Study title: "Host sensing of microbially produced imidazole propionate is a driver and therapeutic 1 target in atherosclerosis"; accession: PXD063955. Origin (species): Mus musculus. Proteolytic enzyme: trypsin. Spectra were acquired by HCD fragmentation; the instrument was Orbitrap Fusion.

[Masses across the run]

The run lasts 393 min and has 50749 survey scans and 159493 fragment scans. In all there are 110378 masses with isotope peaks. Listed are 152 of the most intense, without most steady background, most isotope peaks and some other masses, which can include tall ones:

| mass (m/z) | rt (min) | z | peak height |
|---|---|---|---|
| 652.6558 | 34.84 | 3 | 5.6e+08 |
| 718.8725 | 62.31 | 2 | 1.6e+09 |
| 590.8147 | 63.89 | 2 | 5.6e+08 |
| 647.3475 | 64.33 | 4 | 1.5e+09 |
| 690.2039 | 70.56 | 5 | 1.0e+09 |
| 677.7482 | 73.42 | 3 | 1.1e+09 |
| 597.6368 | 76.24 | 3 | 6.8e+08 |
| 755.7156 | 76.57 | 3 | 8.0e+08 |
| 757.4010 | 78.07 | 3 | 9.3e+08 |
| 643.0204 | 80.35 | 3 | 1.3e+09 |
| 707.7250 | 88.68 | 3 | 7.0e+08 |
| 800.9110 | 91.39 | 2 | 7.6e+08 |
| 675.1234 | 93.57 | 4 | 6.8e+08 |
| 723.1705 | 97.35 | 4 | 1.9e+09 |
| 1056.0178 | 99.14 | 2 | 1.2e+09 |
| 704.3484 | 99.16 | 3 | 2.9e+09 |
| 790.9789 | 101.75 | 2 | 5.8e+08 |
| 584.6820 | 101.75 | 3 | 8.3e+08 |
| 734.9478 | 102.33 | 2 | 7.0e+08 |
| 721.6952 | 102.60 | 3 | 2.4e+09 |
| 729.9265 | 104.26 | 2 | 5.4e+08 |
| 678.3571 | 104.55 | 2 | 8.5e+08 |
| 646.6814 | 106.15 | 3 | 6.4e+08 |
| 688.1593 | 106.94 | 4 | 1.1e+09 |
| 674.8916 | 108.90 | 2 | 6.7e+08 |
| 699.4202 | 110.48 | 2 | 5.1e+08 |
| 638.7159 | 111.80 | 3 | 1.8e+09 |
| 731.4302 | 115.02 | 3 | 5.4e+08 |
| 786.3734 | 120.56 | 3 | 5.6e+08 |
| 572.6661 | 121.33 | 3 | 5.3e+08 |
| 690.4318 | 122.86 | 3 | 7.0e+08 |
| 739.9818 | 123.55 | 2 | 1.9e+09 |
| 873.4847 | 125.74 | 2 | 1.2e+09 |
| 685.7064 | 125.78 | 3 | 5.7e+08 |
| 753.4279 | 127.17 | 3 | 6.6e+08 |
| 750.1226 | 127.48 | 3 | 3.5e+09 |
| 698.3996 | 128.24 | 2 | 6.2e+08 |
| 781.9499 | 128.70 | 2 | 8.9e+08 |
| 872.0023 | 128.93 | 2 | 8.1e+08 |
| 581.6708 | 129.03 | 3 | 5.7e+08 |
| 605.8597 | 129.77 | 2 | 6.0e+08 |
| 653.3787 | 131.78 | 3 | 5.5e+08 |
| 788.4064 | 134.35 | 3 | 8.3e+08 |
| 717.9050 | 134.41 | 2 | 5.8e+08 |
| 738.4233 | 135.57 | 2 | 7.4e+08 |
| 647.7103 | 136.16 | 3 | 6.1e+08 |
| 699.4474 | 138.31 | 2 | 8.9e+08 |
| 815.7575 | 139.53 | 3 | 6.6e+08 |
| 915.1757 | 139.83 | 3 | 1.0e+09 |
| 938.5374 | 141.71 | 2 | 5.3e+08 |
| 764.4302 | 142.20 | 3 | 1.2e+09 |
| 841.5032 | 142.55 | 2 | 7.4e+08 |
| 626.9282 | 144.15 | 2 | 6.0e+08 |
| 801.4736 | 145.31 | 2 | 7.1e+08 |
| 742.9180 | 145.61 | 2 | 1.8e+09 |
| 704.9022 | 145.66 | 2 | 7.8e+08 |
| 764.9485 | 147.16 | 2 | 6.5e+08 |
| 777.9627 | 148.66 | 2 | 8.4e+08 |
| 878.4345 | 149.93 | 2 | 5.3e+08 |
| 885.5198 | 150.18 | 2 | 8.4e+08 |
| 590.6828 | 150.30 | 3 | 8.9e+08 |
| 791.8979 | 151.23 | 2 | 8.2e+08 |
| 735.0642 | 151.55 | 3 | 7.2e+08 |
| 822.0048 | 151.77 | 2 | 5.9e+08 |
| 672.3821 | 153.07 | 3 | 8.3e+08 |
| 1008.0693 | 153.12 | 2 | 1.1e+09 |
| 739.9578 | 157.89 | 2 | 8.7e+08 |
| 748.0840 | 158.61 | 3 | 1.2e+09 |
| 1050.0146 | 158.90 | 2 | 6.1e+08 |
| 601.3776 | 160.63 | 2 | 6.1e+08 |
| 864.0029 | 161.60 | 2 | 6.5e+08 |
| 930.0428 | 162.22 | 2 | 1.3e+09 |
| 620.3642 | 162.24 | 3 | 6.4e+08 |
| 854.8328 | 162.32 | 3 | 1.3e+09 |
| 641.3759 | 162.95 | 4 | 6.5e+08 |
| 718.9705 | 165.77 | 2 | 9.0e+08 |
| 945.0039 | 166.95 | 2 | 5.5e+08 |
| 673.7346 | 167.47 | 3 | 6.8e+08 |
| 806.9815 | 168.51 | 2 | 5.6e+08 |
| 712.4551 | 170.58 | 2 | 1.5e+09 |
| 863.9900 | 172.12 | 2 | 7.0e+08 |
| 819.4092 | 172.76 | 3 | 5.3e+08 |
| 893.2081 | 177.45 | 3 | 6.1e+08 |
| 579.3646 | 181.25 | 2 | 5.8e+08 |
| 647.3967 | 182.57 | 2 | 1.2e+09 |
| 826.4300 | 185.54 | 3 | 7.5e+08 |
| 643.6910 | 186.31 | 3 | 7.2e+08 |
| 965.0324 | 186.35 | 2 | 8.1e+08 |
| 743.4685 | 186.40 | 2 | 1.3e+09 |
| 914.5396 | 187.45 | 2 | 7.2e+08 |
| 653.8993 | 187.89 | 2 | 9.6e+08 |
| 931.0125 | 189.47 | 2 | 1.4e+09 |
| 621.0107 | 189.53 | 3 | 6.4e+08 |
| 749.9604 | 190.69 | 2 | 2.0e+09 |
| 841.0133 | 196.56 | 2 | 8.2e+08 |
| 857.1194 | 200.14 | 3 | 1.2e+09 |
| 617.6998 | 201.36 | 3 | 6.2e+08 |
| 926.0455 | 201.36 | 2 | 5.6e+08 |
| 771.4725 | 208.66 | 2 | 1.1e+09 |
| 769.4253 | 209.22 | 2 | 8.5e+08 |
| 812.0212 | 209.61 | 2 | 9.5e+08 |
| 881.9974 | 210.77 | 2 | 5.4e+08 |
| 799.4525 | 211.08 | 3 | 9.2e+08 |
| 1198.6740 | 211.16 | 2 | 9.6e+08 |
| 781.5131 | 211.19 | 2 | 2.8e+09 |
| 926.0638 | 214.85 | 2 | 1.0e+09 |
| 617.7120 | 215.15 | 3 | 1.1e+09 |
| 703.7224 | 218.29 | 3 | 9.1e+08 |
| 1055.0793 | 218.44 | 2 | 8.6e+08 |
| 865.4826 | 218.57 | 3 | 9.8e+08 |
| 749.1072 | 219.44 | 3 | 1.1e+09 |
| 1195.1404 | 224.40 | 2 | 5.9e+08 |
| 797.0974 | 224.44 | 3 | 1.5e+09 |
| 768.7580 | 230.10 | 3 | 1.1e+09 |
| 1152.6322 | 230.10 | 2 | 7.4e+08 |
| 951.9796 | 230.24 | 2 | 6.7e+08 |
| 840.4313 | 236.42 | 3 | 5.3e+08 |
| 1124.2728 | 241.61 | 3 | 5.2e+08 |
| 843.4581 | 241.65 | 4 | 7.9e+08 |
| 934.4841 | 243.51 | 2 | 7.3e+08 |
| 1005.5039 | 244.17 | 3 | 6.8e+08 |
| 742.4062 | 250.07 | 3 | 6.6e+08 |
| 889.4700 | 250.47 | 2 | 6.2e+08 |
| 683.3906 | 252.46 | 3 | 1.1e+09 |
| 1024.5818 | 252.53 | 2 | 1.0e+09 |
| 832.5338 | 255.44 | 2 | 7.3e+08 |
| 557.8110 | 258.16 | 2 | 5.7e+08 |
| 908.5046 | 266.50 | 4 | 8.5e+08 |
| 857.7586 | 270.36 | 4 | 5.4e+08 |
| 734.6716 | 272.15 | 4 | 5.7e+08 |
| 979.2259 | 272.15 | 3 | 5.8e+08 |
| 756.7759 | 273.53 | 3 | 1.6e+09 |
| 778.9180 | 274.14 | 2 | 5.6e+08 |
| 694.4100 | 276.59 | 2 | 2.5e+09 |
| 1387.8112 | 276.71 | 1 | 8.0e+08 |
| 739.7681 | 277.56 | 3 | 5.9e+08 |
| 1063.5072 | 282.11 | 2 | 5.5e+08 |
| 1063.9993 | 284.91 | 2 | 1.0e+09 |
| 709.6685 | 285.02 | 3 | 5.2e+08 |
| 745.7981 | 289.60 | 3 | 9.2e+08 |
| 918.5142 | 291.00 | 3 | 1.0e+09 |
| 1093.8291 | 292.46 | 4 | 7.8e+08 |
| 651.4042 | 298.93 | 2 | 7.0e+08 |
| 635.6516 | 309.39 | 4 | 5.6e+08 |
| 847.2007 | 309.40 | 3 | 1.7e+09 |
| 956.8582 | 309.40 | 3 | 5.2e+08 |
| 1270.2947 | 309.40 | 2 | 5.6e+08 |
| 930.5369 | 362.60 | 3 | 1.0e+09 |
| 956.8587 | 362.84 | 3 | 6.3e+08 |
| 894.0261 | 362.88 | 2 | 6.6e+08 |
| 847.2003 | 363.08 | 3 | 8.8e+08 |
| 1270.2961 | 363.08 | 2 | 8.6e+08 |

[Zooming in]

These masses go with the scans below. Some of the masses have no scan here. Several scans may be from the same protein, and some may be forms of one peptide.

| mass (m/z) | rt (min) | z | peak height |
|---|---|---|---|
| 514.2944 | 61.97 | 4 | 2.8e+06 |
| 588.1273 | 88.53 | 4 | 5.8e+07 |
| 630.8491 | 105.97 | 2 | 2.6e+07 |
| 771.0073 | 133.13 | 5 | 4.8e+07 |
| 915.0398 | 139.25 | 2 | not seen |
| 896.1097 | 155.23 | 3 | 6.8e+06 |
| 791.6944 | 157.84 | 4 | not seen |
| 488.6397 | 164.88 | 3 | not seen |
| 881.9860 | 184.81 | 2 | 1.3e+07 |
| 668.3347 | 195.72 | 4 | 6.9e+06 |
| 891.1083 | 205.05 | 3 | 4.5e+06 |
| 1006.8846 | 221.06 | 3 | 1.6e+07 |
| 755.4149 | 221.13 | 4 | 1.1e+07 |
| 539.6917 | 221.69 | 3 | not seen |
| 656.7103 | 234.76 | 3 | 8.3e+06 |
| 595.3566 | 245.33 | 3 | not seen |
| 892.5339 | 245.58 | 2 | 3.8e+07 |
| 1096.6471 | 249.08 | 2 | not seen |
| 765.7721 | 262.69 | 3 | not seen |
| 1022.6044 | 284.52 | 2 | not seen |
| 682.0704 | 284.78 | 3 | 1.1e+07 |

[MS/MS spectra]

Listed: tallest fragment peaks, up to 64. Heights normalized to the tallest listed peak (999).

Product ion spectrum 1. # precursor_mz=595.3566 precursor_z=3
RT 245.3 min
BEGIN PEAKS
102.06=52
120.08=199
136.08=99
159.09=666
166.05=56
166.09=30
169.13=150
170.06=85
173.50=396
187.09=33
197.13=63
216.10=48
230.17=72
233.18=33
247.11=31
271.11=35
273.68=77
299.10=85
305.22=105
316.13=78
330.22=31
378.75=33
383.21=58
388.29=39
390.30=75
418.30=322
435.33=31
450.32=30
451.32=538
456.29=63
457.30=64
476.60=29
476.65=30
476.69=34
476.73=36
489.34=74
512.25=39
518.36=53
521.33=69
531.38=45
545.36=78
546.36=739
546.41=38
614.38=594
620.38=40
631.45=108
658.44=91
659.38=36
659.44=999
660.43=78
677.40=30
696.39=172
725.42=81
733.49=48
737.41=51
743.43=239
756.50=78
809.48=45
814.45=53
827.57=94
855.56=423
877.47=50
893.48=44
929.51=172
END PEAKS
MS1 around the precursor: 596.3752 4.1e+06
Peak labels: imm(E) 102.06, imm(Y) 136.08, imm(W) 159.09, internal-PV-28 169.13, internal-PV 197.13, cleaved tag 305.22, internal-WE 316.13, internal-PVW 383.21, a1 390.30, b1 418.30, y1 451.32, internal-PVWE 512.25, a2 518.36, b2 546.36, y2 614.38, a3 631.45, b3 659.44, y3-18 725.42, y3 743.43, b4 756.50, a5 827.57, b5 855.56, y4 929.51
Proposed peptide: [TMTpro]-LQLPVWEYK[TMTpro], 99%
From: ATP-dependent RNA helicase DHX15 (Dhx15, O35286)

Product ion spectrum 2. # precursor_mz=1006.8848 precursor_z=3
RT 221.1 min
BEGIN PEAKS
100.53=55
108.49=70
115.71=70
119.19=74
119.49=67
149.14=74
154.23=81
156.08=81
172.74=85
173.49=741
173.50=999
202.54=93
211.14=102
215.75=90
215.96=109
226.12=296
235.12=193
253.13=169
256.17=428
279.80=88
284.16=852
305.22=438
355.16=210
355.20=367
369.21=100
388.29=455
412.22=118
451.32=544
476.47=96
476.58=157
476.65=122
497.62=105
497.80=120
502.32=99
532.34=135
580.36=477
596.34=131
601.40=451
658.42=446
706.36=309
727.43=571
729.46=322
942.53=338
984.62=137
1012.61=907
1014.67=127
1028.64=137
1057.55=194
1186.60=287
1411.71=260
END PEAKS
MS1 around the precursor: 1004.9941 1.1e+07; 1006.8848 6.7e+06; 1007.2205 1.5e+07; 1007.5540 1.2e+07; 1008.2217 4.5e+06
Peak labels: internal-PQ 226.12, a3 256.17, b3 284.16, cleaved tag 305.22, internal-PQE 355.16, b4 355.20, internal-PSLA 369.21, b5 412.22, y1 451.32, b8-18^2 497.80, y2 580.36, internal-PSLALN 596.34, internal-PAK[TMTpro] 601.40, internal-GPAK[TMTpro] 658.42, y9^2 706.36, y3 727.43, y5 942.53, a8 984.62, b8 1012.61, y6 1057.55, y7 1186.60, y9 1411.71
Proposed peptide: [Acetyl]-AGLAGPAK[TMTpro]PSLALNPQEDSQFEK[TMTpro], 99%
From: MKI67 FHA domain-interacting nucleolar phosphoprotein (Nifk, Q91VE6)

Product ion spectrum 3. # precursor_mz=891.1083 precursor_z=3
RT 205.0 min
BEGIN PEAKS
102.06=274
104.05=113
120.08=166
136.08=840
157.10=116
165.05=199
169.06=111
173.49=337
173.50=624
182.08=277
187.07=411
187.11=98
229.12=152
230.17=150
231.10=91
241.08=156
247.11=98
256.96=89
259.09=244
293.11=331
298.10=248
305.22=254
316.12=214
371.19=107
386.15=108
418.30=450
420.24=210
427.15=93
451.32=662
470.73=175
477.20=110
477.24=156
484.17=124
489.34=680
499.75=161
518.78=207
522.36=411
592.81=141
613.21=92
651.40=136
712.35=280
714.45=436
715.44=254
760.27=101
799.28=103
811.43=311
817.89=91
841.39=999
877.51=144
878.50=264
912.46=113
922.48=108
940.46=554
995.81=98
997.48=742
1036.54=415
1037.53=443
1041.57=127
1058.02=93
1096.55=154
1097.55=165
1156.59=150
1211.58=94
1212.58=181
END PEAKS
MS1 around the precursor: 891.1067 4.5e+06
Peak labels: imm(E) 102.06, imm(M) 104.05, imm(F) 120.08, imm(Y) 136.08, cleaved tag 305.22, internal-PQC[Carbamidomethyl] 386.15, b1 418.30, y1 451.32, b2 489.34, y6^2 518.78, y2 522.36, y3 651.40, b4 715.44, y4 811.43, b5 878.50, y6 1036.54, b6 1041.57, b7 1156.59
Proposed peptide: [TMTpro]-IAPQ[Deamidated]YYDMSNFPQC[Carbamidomethyl]EAK[TMTpro], 75%
From: ATP-dependent RNA helicase DHX15 (Dhx15, O35286), if the peptide is right

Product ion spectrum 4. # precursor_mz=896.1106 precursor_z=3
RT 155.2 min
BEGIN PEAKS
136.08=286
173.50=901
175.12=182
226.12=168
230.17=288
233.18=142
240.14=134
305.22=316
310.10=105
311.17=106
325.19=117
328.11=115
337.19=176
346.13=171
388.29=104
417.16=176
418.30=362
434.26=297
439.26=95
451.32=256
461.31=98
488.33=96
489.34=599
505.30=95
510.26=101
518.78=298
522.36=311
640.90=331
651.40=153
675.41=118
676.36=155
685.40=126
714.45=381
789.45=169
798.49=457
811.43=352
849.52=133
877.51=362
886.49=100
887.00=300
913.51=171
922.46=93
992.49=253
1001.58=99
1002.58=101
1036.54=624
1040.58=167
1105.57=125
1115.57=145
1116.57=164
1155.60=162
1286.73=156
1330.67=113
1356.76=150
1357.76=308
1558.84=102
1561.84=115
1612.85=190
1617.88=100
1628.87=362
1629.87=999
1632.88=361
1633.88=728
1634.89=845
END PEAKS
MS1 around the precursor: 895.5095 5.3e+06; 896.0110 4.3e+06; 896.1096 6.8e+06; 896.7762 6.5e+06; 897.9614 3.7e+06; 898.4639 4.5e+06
Peak labels: imm(Y) 136.08, cleaved tag 305.22, b1 418.30, y1 451.32, b2 489.34, y6-17^2 510.26, y6^2 518.78, y2 522.36, y3 651.40, b4 714.45, y4 811.43, a5 849.52, b5 877.51, y5-17 922.46, y6 1036.54, b6 1040.58, b7 1155.60
Proposed peptide: [TMTpro]-IAPQYYDM[Oxidation]SNFPQC[Carbamidomethyl]EAK[TMTpro], 99%
From: ATP-dependent RNA helicase DHX15 (Dhx15, O35286)
Further peaks fit a co-eluting peptide: [TMTpro]-EAGNINQSLLTLGR [z=2] - y1 175.12, b2 505.30, b4 676.36, b5 789.45, y9 1001.58, y13 1356.76

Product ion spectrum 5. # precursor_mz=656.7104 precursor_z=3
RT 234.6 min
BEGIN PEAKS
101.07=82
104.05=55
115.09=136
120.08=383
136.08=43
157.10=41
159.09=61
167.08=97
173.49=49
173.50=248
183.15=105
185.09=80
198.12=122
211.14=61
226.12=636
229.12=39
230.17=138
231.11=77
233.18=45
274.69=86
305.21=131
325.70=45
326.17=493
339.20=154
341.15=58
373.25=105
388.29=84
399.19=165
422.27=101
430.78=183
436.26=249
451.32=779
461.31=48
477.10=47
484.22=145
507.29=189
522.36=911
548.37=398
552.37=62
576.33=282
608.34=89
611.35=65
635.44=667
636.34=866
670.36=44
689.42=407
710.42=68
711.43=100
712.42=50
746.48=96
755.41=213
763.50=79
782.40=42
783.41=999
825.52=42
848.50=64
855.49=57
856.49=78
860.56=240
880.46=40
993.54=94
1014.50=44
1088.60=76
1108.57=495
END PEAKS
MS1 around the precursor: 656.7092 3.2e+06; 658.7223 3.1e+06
Peak labels: imm(Q) 101.07, imm(M) 104.05, imm(F) 120.08, internal-PL-28 183.15, internal-PQ-28 198.12, internal-PL 211.14, internal-PQ 226.12, internal-LD 229.12, cleaved tag 305.21, internal-PLD 326.17, internal-PQL 339.20, internal-DPQ 341.15, y5-17^2 422.27, y5^2 430.78, b1 436.26, y1 451.32, b2 507.29, y2 522.36, a3 608.34, y3 635.44, b3 636.34, y4-17 746.48, a4 755.41, y4 763.50, b4 783.41, y5 860.56, b5 880.46, b6 993.54, b7 1108.57
Proposed peptide: [TMTpro]-MAEFPLDPQLAK[TMTpro], 99%
From: ATP-dependent RNA helicase DHX15 (Dhx15, O35286)

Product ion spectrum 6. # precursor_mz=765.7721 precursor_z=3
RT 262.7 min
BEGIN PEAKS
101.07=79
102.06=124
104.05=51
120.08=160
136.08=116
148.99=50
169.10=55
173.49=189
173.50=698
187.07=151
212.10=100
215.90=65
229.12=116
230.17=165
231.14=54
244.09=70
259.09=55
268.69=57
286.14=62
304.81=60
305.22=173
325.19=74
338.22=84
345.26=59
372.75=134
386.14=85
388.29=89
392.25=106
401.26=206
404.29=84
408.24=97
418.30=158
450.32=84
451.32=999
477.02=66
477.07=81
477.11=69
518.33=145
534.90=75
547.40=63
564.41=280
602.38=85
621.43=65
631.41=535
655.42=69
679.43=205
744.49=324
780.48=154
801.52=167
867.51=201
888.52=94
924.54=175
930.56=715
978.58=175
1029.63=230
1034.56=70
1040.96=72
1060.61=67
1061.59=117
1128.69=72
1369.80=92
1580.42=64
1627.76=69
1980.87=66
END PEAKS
Peak labels: imm(Q) 101.07, imm(E) 102.06, internal-GE 187.07, internal-EV 229.12, internal-DQ 244.09, internal-GEV 286.14, cleaved tag 305.22, b1 404.29, y1 451.32, b2 518.33, y2 564.41, b3 631.41, y3 679.43, b4 744.49, y4 780.48, b5 801.52, y5 867.51, y6 924.54, b6 930.56, b7 1029.63, b8 1128.69
Proposed peptide: [TMTpro]-VNIIGEVVDQGSTDLK[TMTpro], 99%
From: Gamma-adducin (Add3, Q9QYB5)

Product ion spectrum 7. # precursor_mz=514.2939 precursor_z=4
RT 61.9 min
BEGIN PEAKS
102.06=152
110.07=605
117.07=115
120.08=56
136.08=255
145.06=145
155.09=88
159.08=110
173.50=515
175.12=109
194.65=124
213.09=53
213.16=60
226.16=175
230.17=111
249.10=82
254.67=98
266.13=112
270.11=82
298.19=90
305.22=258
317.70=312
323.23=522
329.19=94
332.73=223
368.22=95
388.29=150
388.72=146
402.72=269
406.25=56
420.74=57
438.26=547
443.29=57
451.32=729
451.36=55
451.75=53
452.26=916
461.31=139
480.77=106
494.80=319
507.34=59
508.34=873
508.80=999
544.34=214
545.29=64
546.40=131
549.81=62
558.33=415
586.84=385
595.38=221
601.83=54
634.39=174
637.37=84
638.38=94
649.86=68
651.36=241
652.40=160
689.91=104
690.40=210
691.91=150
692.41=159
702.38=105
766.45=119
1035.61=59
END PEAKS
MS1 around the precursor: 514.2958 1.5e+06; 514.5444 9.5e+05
Peak labels: imm(E) 102.06, imm(H) 110.07, internal-GS-28 117.07, imm(F) 120.08, internal-GS 145.06, internal-TG 159.08, internal-VL 213.16, y1^2 226.16, y2^2 254.67, y3^2 298.19, cleaved tag 305.22, y4-18^2 317.70, b3^2 329.19, y5-18^2 368.22, b4^2 402.72, y1 451.32, b5^2 452.26, y2 508.34, b6^2 508.80, b7^2 558.33, b8^2 586.84, y3 595.38, y4-18 634.39, b9^2 651.36, y4 652.40, y11-18^2 690.40
Proposed peptide: [TMTpro]-HQSFVLVGETGSGK[TMTpro], 99%
From: ATP-dependent RNA helicase DHX15 (Dhx15, O35286)

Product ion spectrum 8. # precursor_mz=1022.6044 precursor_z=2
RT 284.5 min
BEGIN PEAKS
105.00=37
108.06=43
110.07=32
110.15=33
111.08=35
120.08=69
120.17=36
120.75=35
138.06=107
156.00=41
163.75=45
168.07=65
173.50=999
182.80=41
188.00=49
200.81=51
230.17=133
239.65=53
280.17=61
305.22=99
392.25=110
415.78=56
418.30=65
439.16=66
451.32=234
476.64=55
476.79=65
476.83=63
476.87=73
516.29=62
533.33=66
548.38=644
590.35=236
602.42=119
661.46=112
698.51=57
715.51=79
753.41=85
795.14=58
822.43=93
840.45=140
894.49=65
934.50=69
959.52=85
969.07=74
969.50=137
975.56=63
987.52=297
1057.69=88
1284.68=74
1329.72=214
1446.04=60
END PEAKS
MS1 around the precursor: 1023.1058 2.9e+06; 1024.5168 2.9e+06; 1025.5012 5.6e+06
Peak labels: imm(F) 120.08, cleaved tag 305.22, y1 451.32, y2 548.38, b3 590.35, y3 661.46, b4 753.41, b5-18 822.43, b5 840.45, a6 959.52, b6-18 969.50, b6 987.52, y7 1057.69, b9 1284.68
Proposed peptide: [TMTpro]-GIDYSFPSLVLPK[TMTpro], 98%
From: MKI67 FHA domain-interacting nucleolar phosphoprotein (Nifk, Q91VE6)

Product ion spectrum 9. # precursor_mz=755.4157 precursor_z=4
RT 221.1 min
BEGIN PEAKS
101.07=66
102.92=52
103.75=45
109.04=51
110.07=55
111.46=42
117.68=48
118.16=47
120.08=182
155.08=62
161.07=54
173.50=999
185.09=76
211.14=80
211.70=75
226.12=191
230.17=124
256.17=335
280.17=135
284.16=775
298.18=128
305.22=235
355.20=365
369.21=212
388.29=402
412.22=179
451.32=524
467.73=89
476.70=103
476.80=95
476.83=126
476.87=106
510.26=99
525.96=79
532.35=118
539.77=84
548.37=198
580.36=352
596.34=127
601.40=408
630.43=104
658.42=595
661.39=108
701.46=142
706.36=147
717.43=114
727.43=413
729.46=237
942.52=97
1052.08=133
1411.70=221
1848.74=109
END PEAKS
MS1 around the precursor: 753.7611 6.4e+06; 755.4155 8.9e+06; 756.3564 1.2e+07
The same neutral mass as scan 2, at another charge and at about the same time. Recurring here: scan 2's b4, b5, y1, y2, y3, y5, y9 and y9^2.
Peak labels: imm(Q) 101.07, imm(F) 120.08, internal-AGP 226.12, a3 256.17, internal-PSL-18 280.17, b3 284.16, internal-PSL 298.18, cleaved tag 305.22, b4 355.20, internal-PSLA 369.21, b5 412.22, y1 451.32, y2 580.36, internal-PSLALN 596.34, internal-PAK[TMTpro] 601.40, internal-GPAK[TMTpro] 658.42, y9^2 706.36, y3 727.43, y5 942.52, y9 1411.70
Proposed peptide: [Acetyl]-AGLAGPAK[TMTpro]PSLALNPQEDSQFEK[TMTpro], 90%
From: MKI67 FHA domain-interacting nucleolar phosphoprotein (Nifk, Q91VE6)

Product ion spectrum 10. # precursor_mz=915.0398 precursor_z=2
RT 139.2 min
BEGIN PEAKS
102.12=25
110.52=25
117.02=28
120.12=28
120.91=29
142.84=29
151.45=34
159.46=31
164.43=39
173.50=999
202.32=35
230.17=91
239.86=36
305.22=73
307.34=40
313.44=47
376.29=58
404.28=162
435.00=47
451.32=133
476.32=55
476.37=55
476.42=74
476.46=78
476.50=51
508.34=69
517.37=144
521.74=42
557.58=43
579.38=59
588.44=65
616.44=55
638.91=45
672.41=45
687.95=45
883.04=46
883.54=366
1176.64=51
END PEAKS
Peak labels: cleaved tag 305.22, a1 376.29, b1 404.28, y1 451.32, y2 508.34, b2 517.37, y3 579.38, a3 588.44, b3 616.44, p-64^2 883.04
Proposed peptide: [TMTpro]-VIVM[Oxidation]SATLDAGK[TMTpro], 80%
From: ATP-dependent RNA helicase DHX15 (Dhx15, O35286), if the peptide is right

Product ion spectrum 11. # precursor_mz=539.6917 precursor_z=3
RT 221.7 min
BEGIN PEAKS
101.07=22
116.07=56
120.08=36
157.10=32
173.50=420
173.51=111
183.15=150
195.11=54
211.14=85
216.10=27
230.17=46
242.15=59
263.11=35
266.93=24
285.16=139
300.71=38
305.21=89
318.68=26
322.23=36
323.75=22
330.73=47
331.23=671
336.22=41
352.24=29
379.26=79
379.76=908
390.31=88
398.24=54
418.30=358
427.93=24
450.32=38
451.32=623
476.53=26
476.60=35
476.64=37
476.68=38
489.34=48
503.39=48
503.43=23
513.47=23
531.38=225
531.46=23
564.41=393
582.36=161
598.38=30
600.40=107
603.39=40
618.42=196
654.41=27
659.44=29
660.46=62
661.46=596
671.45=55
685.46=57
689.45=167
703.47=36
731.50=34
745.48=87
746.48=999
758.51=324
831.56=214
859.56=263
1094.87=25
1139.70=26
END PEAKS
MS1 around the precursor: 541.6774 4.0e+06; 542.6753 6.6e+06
Peak labels: internal-LP-28 183.15, internal-PP 195.11, internal-LP 211.14, internal-SAG 216.10, internal-AGL 242.15, cleaved tag 305.21, y3^2 331.23, y4^2 379.76, a1 390.31, b1 418.30, y1 451.32, a2 503.39, b2 531.38, y2 564.41, b3-18 600.40, b3 618.42, y3 661.46, b4-18 671.45, b4 689.45, b5 746.48, y4 758.51, a6 831.56, b6 859.56
Proposed peptide: [TMTpro]-LISAGLPPLK[TMTpro], 99%
From: ATP-dependent RNA helicase DHX15 (Dhx15, O35286)

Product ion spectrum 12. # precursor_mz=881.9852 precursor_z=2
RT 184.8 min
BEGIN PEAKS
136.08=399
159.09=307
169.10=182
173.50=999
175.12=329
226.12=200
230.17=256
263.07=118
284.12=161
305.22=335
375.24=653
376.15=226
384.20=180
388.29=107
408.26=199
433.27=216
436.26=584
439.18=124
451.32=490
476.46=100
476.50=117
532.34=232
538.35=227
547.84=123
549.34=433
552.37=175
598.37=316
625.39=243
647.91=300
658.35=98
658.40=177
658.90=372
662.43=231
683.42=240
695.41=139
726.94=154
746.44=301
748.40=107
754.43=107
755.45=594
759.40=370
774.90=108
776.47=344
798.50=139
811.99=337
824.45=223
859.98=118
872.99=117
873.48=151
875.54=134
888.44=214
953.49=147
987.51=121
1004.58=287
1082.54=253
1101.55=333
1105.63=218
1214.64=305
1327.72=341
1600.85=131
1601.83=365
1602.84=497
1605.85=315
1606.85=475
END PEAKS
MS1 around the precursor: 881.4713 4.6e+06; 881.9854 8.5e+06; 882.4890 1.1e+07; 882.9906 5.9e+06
Peak labels: y1 175.12, internal-PAD 284.12, cleaved tag 305.22, y3 375.24, a1 408.26, b1 436.26, b2 549.34, b3 662.43, y7 759.40, b4 776.47, p-18^2 872.99, p-17^2 873.48, b5 875.54, y8 888.44, y9 987.51, b6 1004.58, y10 1101.55, b7 1105.63, y11 1214.64, y12 1327.72
Proposed peptide: [TMTpro]-MLLNVETPADVTR, 99%
From: Ribosomal oxygenase 2 (Riox2, Q8CD15)

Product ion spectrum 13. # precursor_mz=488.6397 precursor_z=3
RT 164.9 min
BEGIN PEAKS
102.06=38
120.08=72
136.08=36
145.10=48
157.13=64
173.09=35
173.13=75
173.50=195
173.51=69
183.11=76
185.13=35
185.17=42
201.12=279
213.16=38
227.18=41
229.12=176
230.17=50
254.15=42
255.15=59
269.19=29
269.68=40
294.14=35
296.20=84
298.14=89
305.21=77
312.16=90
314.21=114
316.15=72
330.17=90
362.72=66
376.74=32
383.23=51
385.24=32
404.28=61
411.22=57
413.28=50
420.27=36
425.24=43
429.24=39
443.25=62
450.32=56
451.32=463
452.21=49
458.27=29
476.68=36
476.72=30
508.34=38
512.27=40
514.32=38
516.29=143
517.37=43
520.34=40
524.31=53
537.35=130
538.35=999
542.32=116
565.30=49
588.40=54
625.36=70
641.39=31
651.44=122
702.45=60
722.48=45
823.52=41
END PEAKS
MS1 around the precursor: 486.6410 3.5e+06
Peak labels: imm(E) 102.06, internal-TA-28 145.10, internal-AI-28 157.13, internal-TA 173.09, internal-AI 185.13, internal-LV-28 185.17, a2 201.12, internal-LV 213.16, internal-LL 227.18, b2 229.12, y2^2 269.68, internal-SLL-18 296.20, b3-18 298.14, cleaved tag 305.21, internal-ESL-18 312.16, internal-SLL 314.21, b3 316.15, internal-ESL 330.17, internal-LVTA 385.24, b4-18 411.22, internal-SLLV 413.28, b4 429.24, internal-ESLL 443.25, y1 451.32, a5 514.32, y2-18 520.34, b5-18 524.31, y2 538.35, b5 542.32, b6 641.39, y3 651.44, y4 722.48, y5 823.52
Proposed peptide: VESLLVTAISK[TMTpro], 99%
From: ATP-dependent RNA helicase DHX15 (Dhx15, O35286)

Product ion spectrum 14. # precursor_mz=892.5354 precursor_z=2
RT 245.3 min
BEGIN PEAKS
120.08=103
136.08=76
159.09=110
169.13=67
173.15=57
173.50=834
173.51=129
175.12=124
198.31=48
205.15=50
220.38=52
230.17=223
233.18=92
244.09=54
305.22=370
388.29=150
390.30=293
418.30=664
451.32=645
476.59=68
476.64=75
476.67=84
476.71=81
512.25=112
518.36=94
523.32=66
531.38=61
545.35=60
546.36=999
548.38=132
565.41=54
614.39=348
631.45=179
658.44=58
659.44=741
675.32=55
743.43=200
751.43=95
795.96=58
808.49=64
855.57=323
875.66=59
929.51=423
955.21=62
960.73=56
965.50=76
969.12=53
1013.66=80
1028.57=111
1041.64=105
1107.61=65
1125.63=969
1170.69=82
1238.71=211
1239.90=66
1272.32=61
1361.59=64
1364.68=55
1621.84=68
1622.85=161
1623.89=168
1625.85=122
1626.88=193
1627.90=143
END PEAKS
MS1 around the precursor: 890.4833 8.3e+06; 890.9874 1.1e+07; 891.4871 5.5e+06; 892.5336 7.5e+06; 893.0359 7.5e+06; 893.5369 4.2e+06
The same neutral mass as scan 1, at another charge and at about the same time. The peaks in common include that scan's b1, b2, b3, b5, y1, y2, y3 and y4.
Peak labels: imm(Y) 136.08, imm(W) 159.09, cleaved tag 305.22, a1 390.30, b1 418.30, y1 451.32, internal-PVWE 512.25, a2 518.36, b2 546.36, y2 614.39, a3 631.45, b3 659.44, internal-PVWEY 675.32, y3 743.43, b5 855.57, y4 929.51, y5 1028.57, b6 1041.64, y6-18 1107.61, y6 1125.63, b7 1170.69, y7 1238.71
Proposed peptide: [TMTpro]-LQLPVWEYK[TMTpro], 99%
From: ATP-dependent RNA helicase DHX15 (Dhx15, O35286)

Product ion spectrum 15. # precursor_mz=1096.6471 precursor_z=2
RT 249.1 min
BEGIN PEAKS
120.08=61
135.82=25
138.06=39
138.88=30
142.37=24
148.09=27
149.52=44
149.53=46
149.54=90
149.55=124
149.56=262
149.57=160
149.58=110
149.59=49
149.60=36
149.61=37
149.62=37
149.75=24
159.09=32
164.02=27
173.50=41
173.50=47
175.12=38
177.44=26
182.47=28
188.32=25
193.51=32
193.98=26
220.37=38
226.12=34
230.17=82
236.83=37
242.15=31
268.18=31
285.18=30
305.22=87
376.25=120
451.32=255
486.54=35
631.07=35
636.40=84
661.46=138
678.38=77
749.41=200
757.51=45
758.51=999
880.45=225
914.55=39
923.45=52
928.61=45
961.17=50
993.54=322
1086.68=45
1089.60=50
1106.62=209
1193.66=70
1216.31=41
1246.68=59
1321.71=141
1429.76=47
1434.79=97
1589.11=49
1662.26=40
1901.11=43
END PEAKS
Against scan 11, the neutral mass is about 575.23 Da heavier. Recurring here: scan 11's y1, y3 and y4. Shifted by that mass: scan 11's b1 to 993.54 (b7 here), b2 to 1106.62 (b8 here), b3 to 1193.66 (b9 here), b5 to 1321.71 (b11 here), b6 to 1434.79 (b12 here).
Peak labels: internal-AGL 242.15, cleaved tag 305.22, b1 376.25, y1 451.32, y3 661.46, b4 678.38, b5 749.41, y4 758.51, b6 880.45, y6 928.61, b7 993.54, y8 1086.68, b8-17 1089.60, b8 1106.62, b9 1193.66, b10-18 1246.68, b11 1321.71, b12 1434.79
Proposed peptide: [TMTpro]-ASTNAMLISAGLPPLK[TMTpro], 99%
From: ATP-dependent RNA helicase DHX15 (Dhx15, O35286)

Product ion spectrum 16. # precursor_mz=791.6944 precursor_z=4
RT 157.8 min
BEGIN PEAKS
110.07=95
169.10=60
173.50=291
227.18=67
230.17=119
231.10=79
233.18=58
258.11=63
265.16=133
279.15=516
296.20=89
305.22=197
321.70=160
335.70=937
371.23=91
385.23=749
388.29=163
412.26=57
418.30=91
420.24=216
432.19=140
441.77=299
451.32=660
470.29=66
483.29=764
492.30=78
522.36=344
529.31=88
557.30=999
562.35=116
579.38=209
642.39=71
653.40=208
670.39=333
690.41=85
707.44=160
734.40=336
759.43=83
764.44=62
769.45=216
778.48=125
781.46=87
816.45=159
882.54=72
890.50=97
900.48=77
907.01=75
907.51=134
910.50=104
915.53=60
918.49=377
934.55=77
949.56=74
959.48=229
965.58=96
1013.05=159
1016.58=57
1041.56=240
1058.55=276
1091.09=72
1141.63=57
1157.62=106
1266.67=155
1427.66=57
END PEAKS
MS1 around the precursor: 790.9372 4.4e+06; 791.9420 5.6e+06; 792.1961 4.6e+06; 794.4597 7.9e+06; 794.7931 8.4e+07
Peak labels: imm(H) 110.07, b2^2 279.15, cleaved tag 305.22, b3^2 335.70, b4^2 385.23, b1 420.24, b5^2 441.77, y1 451.32, b6-18^2 483.29, b6^2 492.30, a2 529.31, b2 557.30, y2-17 562.35, y2 579.38, a3 642.39, b3 670.39, y3-17 690.41, y3 707.44, internal-PDK[TMTpro]N 759.43, b4 769.45, y4 778.48, b5 882.54, y5-17 890.50, y10^2 907.01, y5 907.51, b12^2 949.56, b6-18 965.58, y12^2 1013.05, y13^2 1041.56, y14^2 1091.09, y15^2 1141.63, y8 1266.67
Proposed peptide: [TMTpro]-DHIVLTVGPDK[TMTpro]NPFDEAQQK[TMTpro], 99%
From: Ribosomal oxygenase 2 (Riox2, Q8CD15)

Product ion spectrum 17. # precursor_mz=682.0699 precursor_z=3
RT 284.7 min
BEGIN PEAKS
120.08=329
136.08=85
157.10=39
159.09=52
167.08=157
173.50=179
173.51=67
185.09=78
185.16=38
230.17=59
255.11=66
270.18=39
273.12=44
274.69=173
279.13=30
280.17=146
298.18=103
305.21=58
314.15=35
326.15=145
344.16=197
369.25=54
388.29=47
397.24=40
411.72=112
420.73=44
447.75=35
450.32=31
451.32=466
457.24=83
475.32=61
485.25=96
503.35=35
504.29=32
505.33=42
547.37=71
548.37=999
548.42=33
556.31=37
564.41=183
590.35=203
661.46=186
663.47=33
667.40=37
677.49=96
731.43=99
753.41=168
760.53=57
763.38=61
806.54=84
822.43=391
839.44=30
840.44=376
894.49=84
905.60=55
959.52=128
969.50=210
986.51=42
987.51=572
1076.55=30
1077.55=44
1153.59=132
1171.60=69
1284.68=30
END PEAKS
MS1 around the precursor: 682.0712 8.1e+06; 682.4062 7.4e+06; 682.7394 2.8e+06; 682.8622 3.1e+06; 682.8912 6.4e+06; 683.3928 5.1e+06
Same neutral mass as scan 8, at another charge and at about the same time. The peaks in common include that scan's b3, b4, b5, b6, b9, y1, y2 and y3.
Peak labels: imm(F) 120.08, imm(Y) 136.08, internal-PS-28 157.10, internal-PS-18 167.08, internal-PS 185.09, y2^2 274.69, internal-PSL-18 280.17, internal-PSL 298.18, cleaved tag 305.21, internal-PSLV 397.24, y1 451.32, b2 475.32, y2 548.37, b3 590.35, y3 661.46, b4 753.41, y4 760.53, b5-18 822.43, b5 840.44, a6 959.52, b6-18 969.50, b6 987.51, b8-18 1153.59, b8 1171.60, b9 1284.68
Proposed peptide: [TMTpro]-GIDYSFPSLVLPK[TMTpro], 99%
From: MKI67 FHA domain-interacting nucleolar phosphoprotein (Nifk, Q91VE6)

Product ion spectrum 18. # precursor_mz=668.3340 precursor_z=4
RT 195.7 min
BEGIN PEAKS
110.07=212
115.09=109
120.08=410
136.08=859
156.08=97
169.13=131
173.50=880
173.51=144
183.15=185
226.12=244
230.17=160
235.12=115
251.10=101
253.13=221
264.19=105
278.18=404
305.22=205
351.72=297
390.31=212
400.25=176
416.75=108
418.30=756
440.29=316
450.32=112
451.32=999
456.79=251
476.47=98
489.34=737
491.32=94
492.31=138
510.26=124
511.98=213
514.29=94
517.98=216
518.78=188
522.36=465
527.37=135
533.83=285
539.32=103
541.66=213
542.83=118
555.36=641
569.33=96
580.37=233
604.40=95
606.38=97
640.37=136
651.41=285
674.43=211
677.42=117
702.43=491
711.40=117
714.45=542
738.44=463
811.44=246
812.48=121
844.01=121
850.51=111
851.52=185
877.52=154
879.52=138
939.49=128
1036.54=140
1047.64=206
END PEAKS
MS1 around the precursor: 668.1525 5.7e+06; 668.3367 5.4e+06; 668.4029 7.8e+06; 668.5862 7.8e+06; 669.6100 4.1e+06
Relative to scan 4, the neutral mass is about 16.00 Da lighter. The peaks in common include that scan's b4, b5, y1, y2, y3, y4, y6 and y6^2.
Peak labels: imm(F) 120.08, imm(Y) 136.08, cleaved tag 305.22, a1 390.31, b1 418.30, y1 451.32, b2 489.34, y6-17^2 510.26, y6^2 518.78, y2 522.36, y3 651.41, b4 714.45, y4 811.44, b5 877.52, y5 939.49, y6 1036.54
Proposed peptide: [TMTpro]-IAPQYYDMSNFPQC[Carbamidomethyl]EAK[TMTpro], 99%
From: ATP-dependent RNA helicase DHX15 (Dhx15, O35286)

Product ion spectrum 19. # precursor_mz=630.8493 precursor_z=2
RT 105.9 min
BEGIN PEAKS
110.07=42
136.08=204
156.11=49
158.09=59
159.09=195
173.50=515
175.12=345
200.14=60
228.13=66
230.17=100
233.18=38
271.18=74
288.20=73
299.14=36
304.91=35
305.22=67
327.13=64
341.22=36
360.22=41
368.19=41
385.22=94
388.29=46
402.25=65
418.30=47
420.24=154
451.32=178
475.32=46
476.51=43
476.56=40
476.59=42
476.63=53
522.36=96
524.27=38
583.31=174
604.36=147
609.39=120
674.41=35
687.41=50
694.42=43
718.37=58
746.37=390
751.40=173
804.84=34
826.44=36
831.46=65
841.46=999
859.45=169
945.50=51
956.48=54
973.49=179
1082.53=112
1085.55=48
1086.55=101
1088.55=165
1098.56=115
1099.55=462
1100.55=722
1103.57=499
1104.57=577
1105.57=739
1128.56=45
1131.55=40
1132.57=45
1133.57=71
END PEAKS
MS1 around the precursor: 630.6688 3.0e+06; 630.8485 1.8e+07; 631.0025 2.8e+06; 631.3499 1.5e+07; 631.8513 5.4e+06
Peak labels: imm(Y) 136.08, y1-17 158.09, y1 175.12, y2-17 271.18, y2 288.20, cleaved tag 305.22, internal-INI 341.22, y3-17 385.22, y3 402.25, b1 420.24, b2 583.31, a3 718.37, b3 746.37, a4 831.46, y6 841.46, b4 859.45, a5 945.50, b5 973.49
Proposed peptide: [TMTpro]-DYYINIR, 99%
From: ATP-dependent RNA helicase DHX15 (Dhx15, O35286)

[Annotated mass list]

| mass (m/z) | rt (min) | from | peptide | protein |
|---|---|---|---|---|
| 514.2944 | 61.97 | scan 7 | [TMTpro]-HQSFVLVGETGSGK[TMTpro] | Dhx15 |
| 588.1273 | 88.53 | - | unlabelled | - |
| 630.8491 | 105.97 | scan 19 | [TMTpro]-DYYINIR | Dhx15 |
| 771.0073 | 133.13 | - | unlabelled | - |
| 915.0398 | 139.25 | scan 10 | [TMTpro]-VIVM[Oxidation]SATLDAGK[TMTpro] (uncertain) | Dhx15, if the peptide is right |
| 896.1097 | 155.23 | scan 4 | [TMTpro]-IAPQYYDM[Oxidation]SNFPQC[Carbamidomethyl]EAK[TMTpro] | Dhx15 |
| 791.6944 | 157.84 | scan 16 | [TMTpro]-DHIVLTVGPDK[TMTpro]NPFDEAQQK[TMTpro] | Riox2 |
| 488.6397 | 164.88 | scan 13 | VESLLVTAISK[TMTpro] | Dhx15 |
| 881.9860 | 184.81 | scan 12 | [TMTpro]-MLLNVETPADVTR | Riox2 |
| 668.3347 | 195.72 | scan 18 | [TMTpro]-IAPQYYDMSNFPQC[Carbamidomethyl]EAK[TMTpro] | Dhx15 |
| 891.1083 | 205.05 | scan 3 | [TMTpro]-IAPQ[Deamidated]YYDMSNFPQC[Carbamidomethyl]EAK[TMTpro] (uncertain) | Dhx15, if the peptide is right |
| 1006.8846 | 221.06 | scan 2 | [Acetyl]-AGLAGPAK[TMTpro]PSLALNPQEDSQFEK[TMTpro] | Nifk |
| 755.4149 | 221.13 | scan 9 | [Acetyl]-AGLAGPAK[TMTpro]PSLALNPQEDSQFEK[TMTpro] | Nifk |
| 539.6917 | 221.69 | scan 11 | [TMTpro]-LISAGLPPLK[TMTpro] | Dhx15 |
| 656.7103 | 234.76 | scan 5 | [TMTpro]-MAEFPLDPQLAK[TMTpro] | Dhx15 |
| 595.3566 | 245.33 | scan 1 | [TMTpro]-LQLPVWEYK[TMTpro] | Dhx15 |
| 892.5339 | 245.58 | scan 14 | [TMTpro]-LQLPVWEYK[TMTpro] | Dhx15 |
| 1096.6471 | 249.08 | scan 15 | [TMTpro]-ASTNAMLISAGLPPLK[TMTpro] | Dhx15 |
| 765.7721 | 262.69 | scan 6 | [TMTpro]-VNIIGEVVDQGSTDLK[TMTpro] | Add3 |
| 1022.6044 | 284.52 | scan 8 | [TMTpro]-GIDYSFPSLVLPK[TMTpro] | Nifk |
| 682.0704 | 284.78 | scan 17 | [TMTpro]-GIDYSFPSLVLPK[TMTpro] | Nifk |

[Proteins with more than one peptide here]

- Scans 1, 4, 5, 7, 11, 13, 14, 15, 18 and 19: 8 peptides of ATP-dependent RNA helicase DHX15 (Dhx15, O35286). These scans cover residues 63-78, 135-143, 153-166, 453-463, 562-573, 684-690 and 761-777 of its 795 residues. Scans 3 and 10 may belong here too.
- Scans 2, 8, 9 and 17: 2 peptides of MKI67 FHA domain-interacting nucleolar phosphoprotein (Nifk, Q91VE6). These scans cover residues 2-24 and 182-194 of its 317 residues.
- Scans 12 and 16: 2 peptides of Ribosomal oxygenase 2 (Riox2, Q8CD15). These scans cover residues 294-306 and 370-389 of its 465 residues.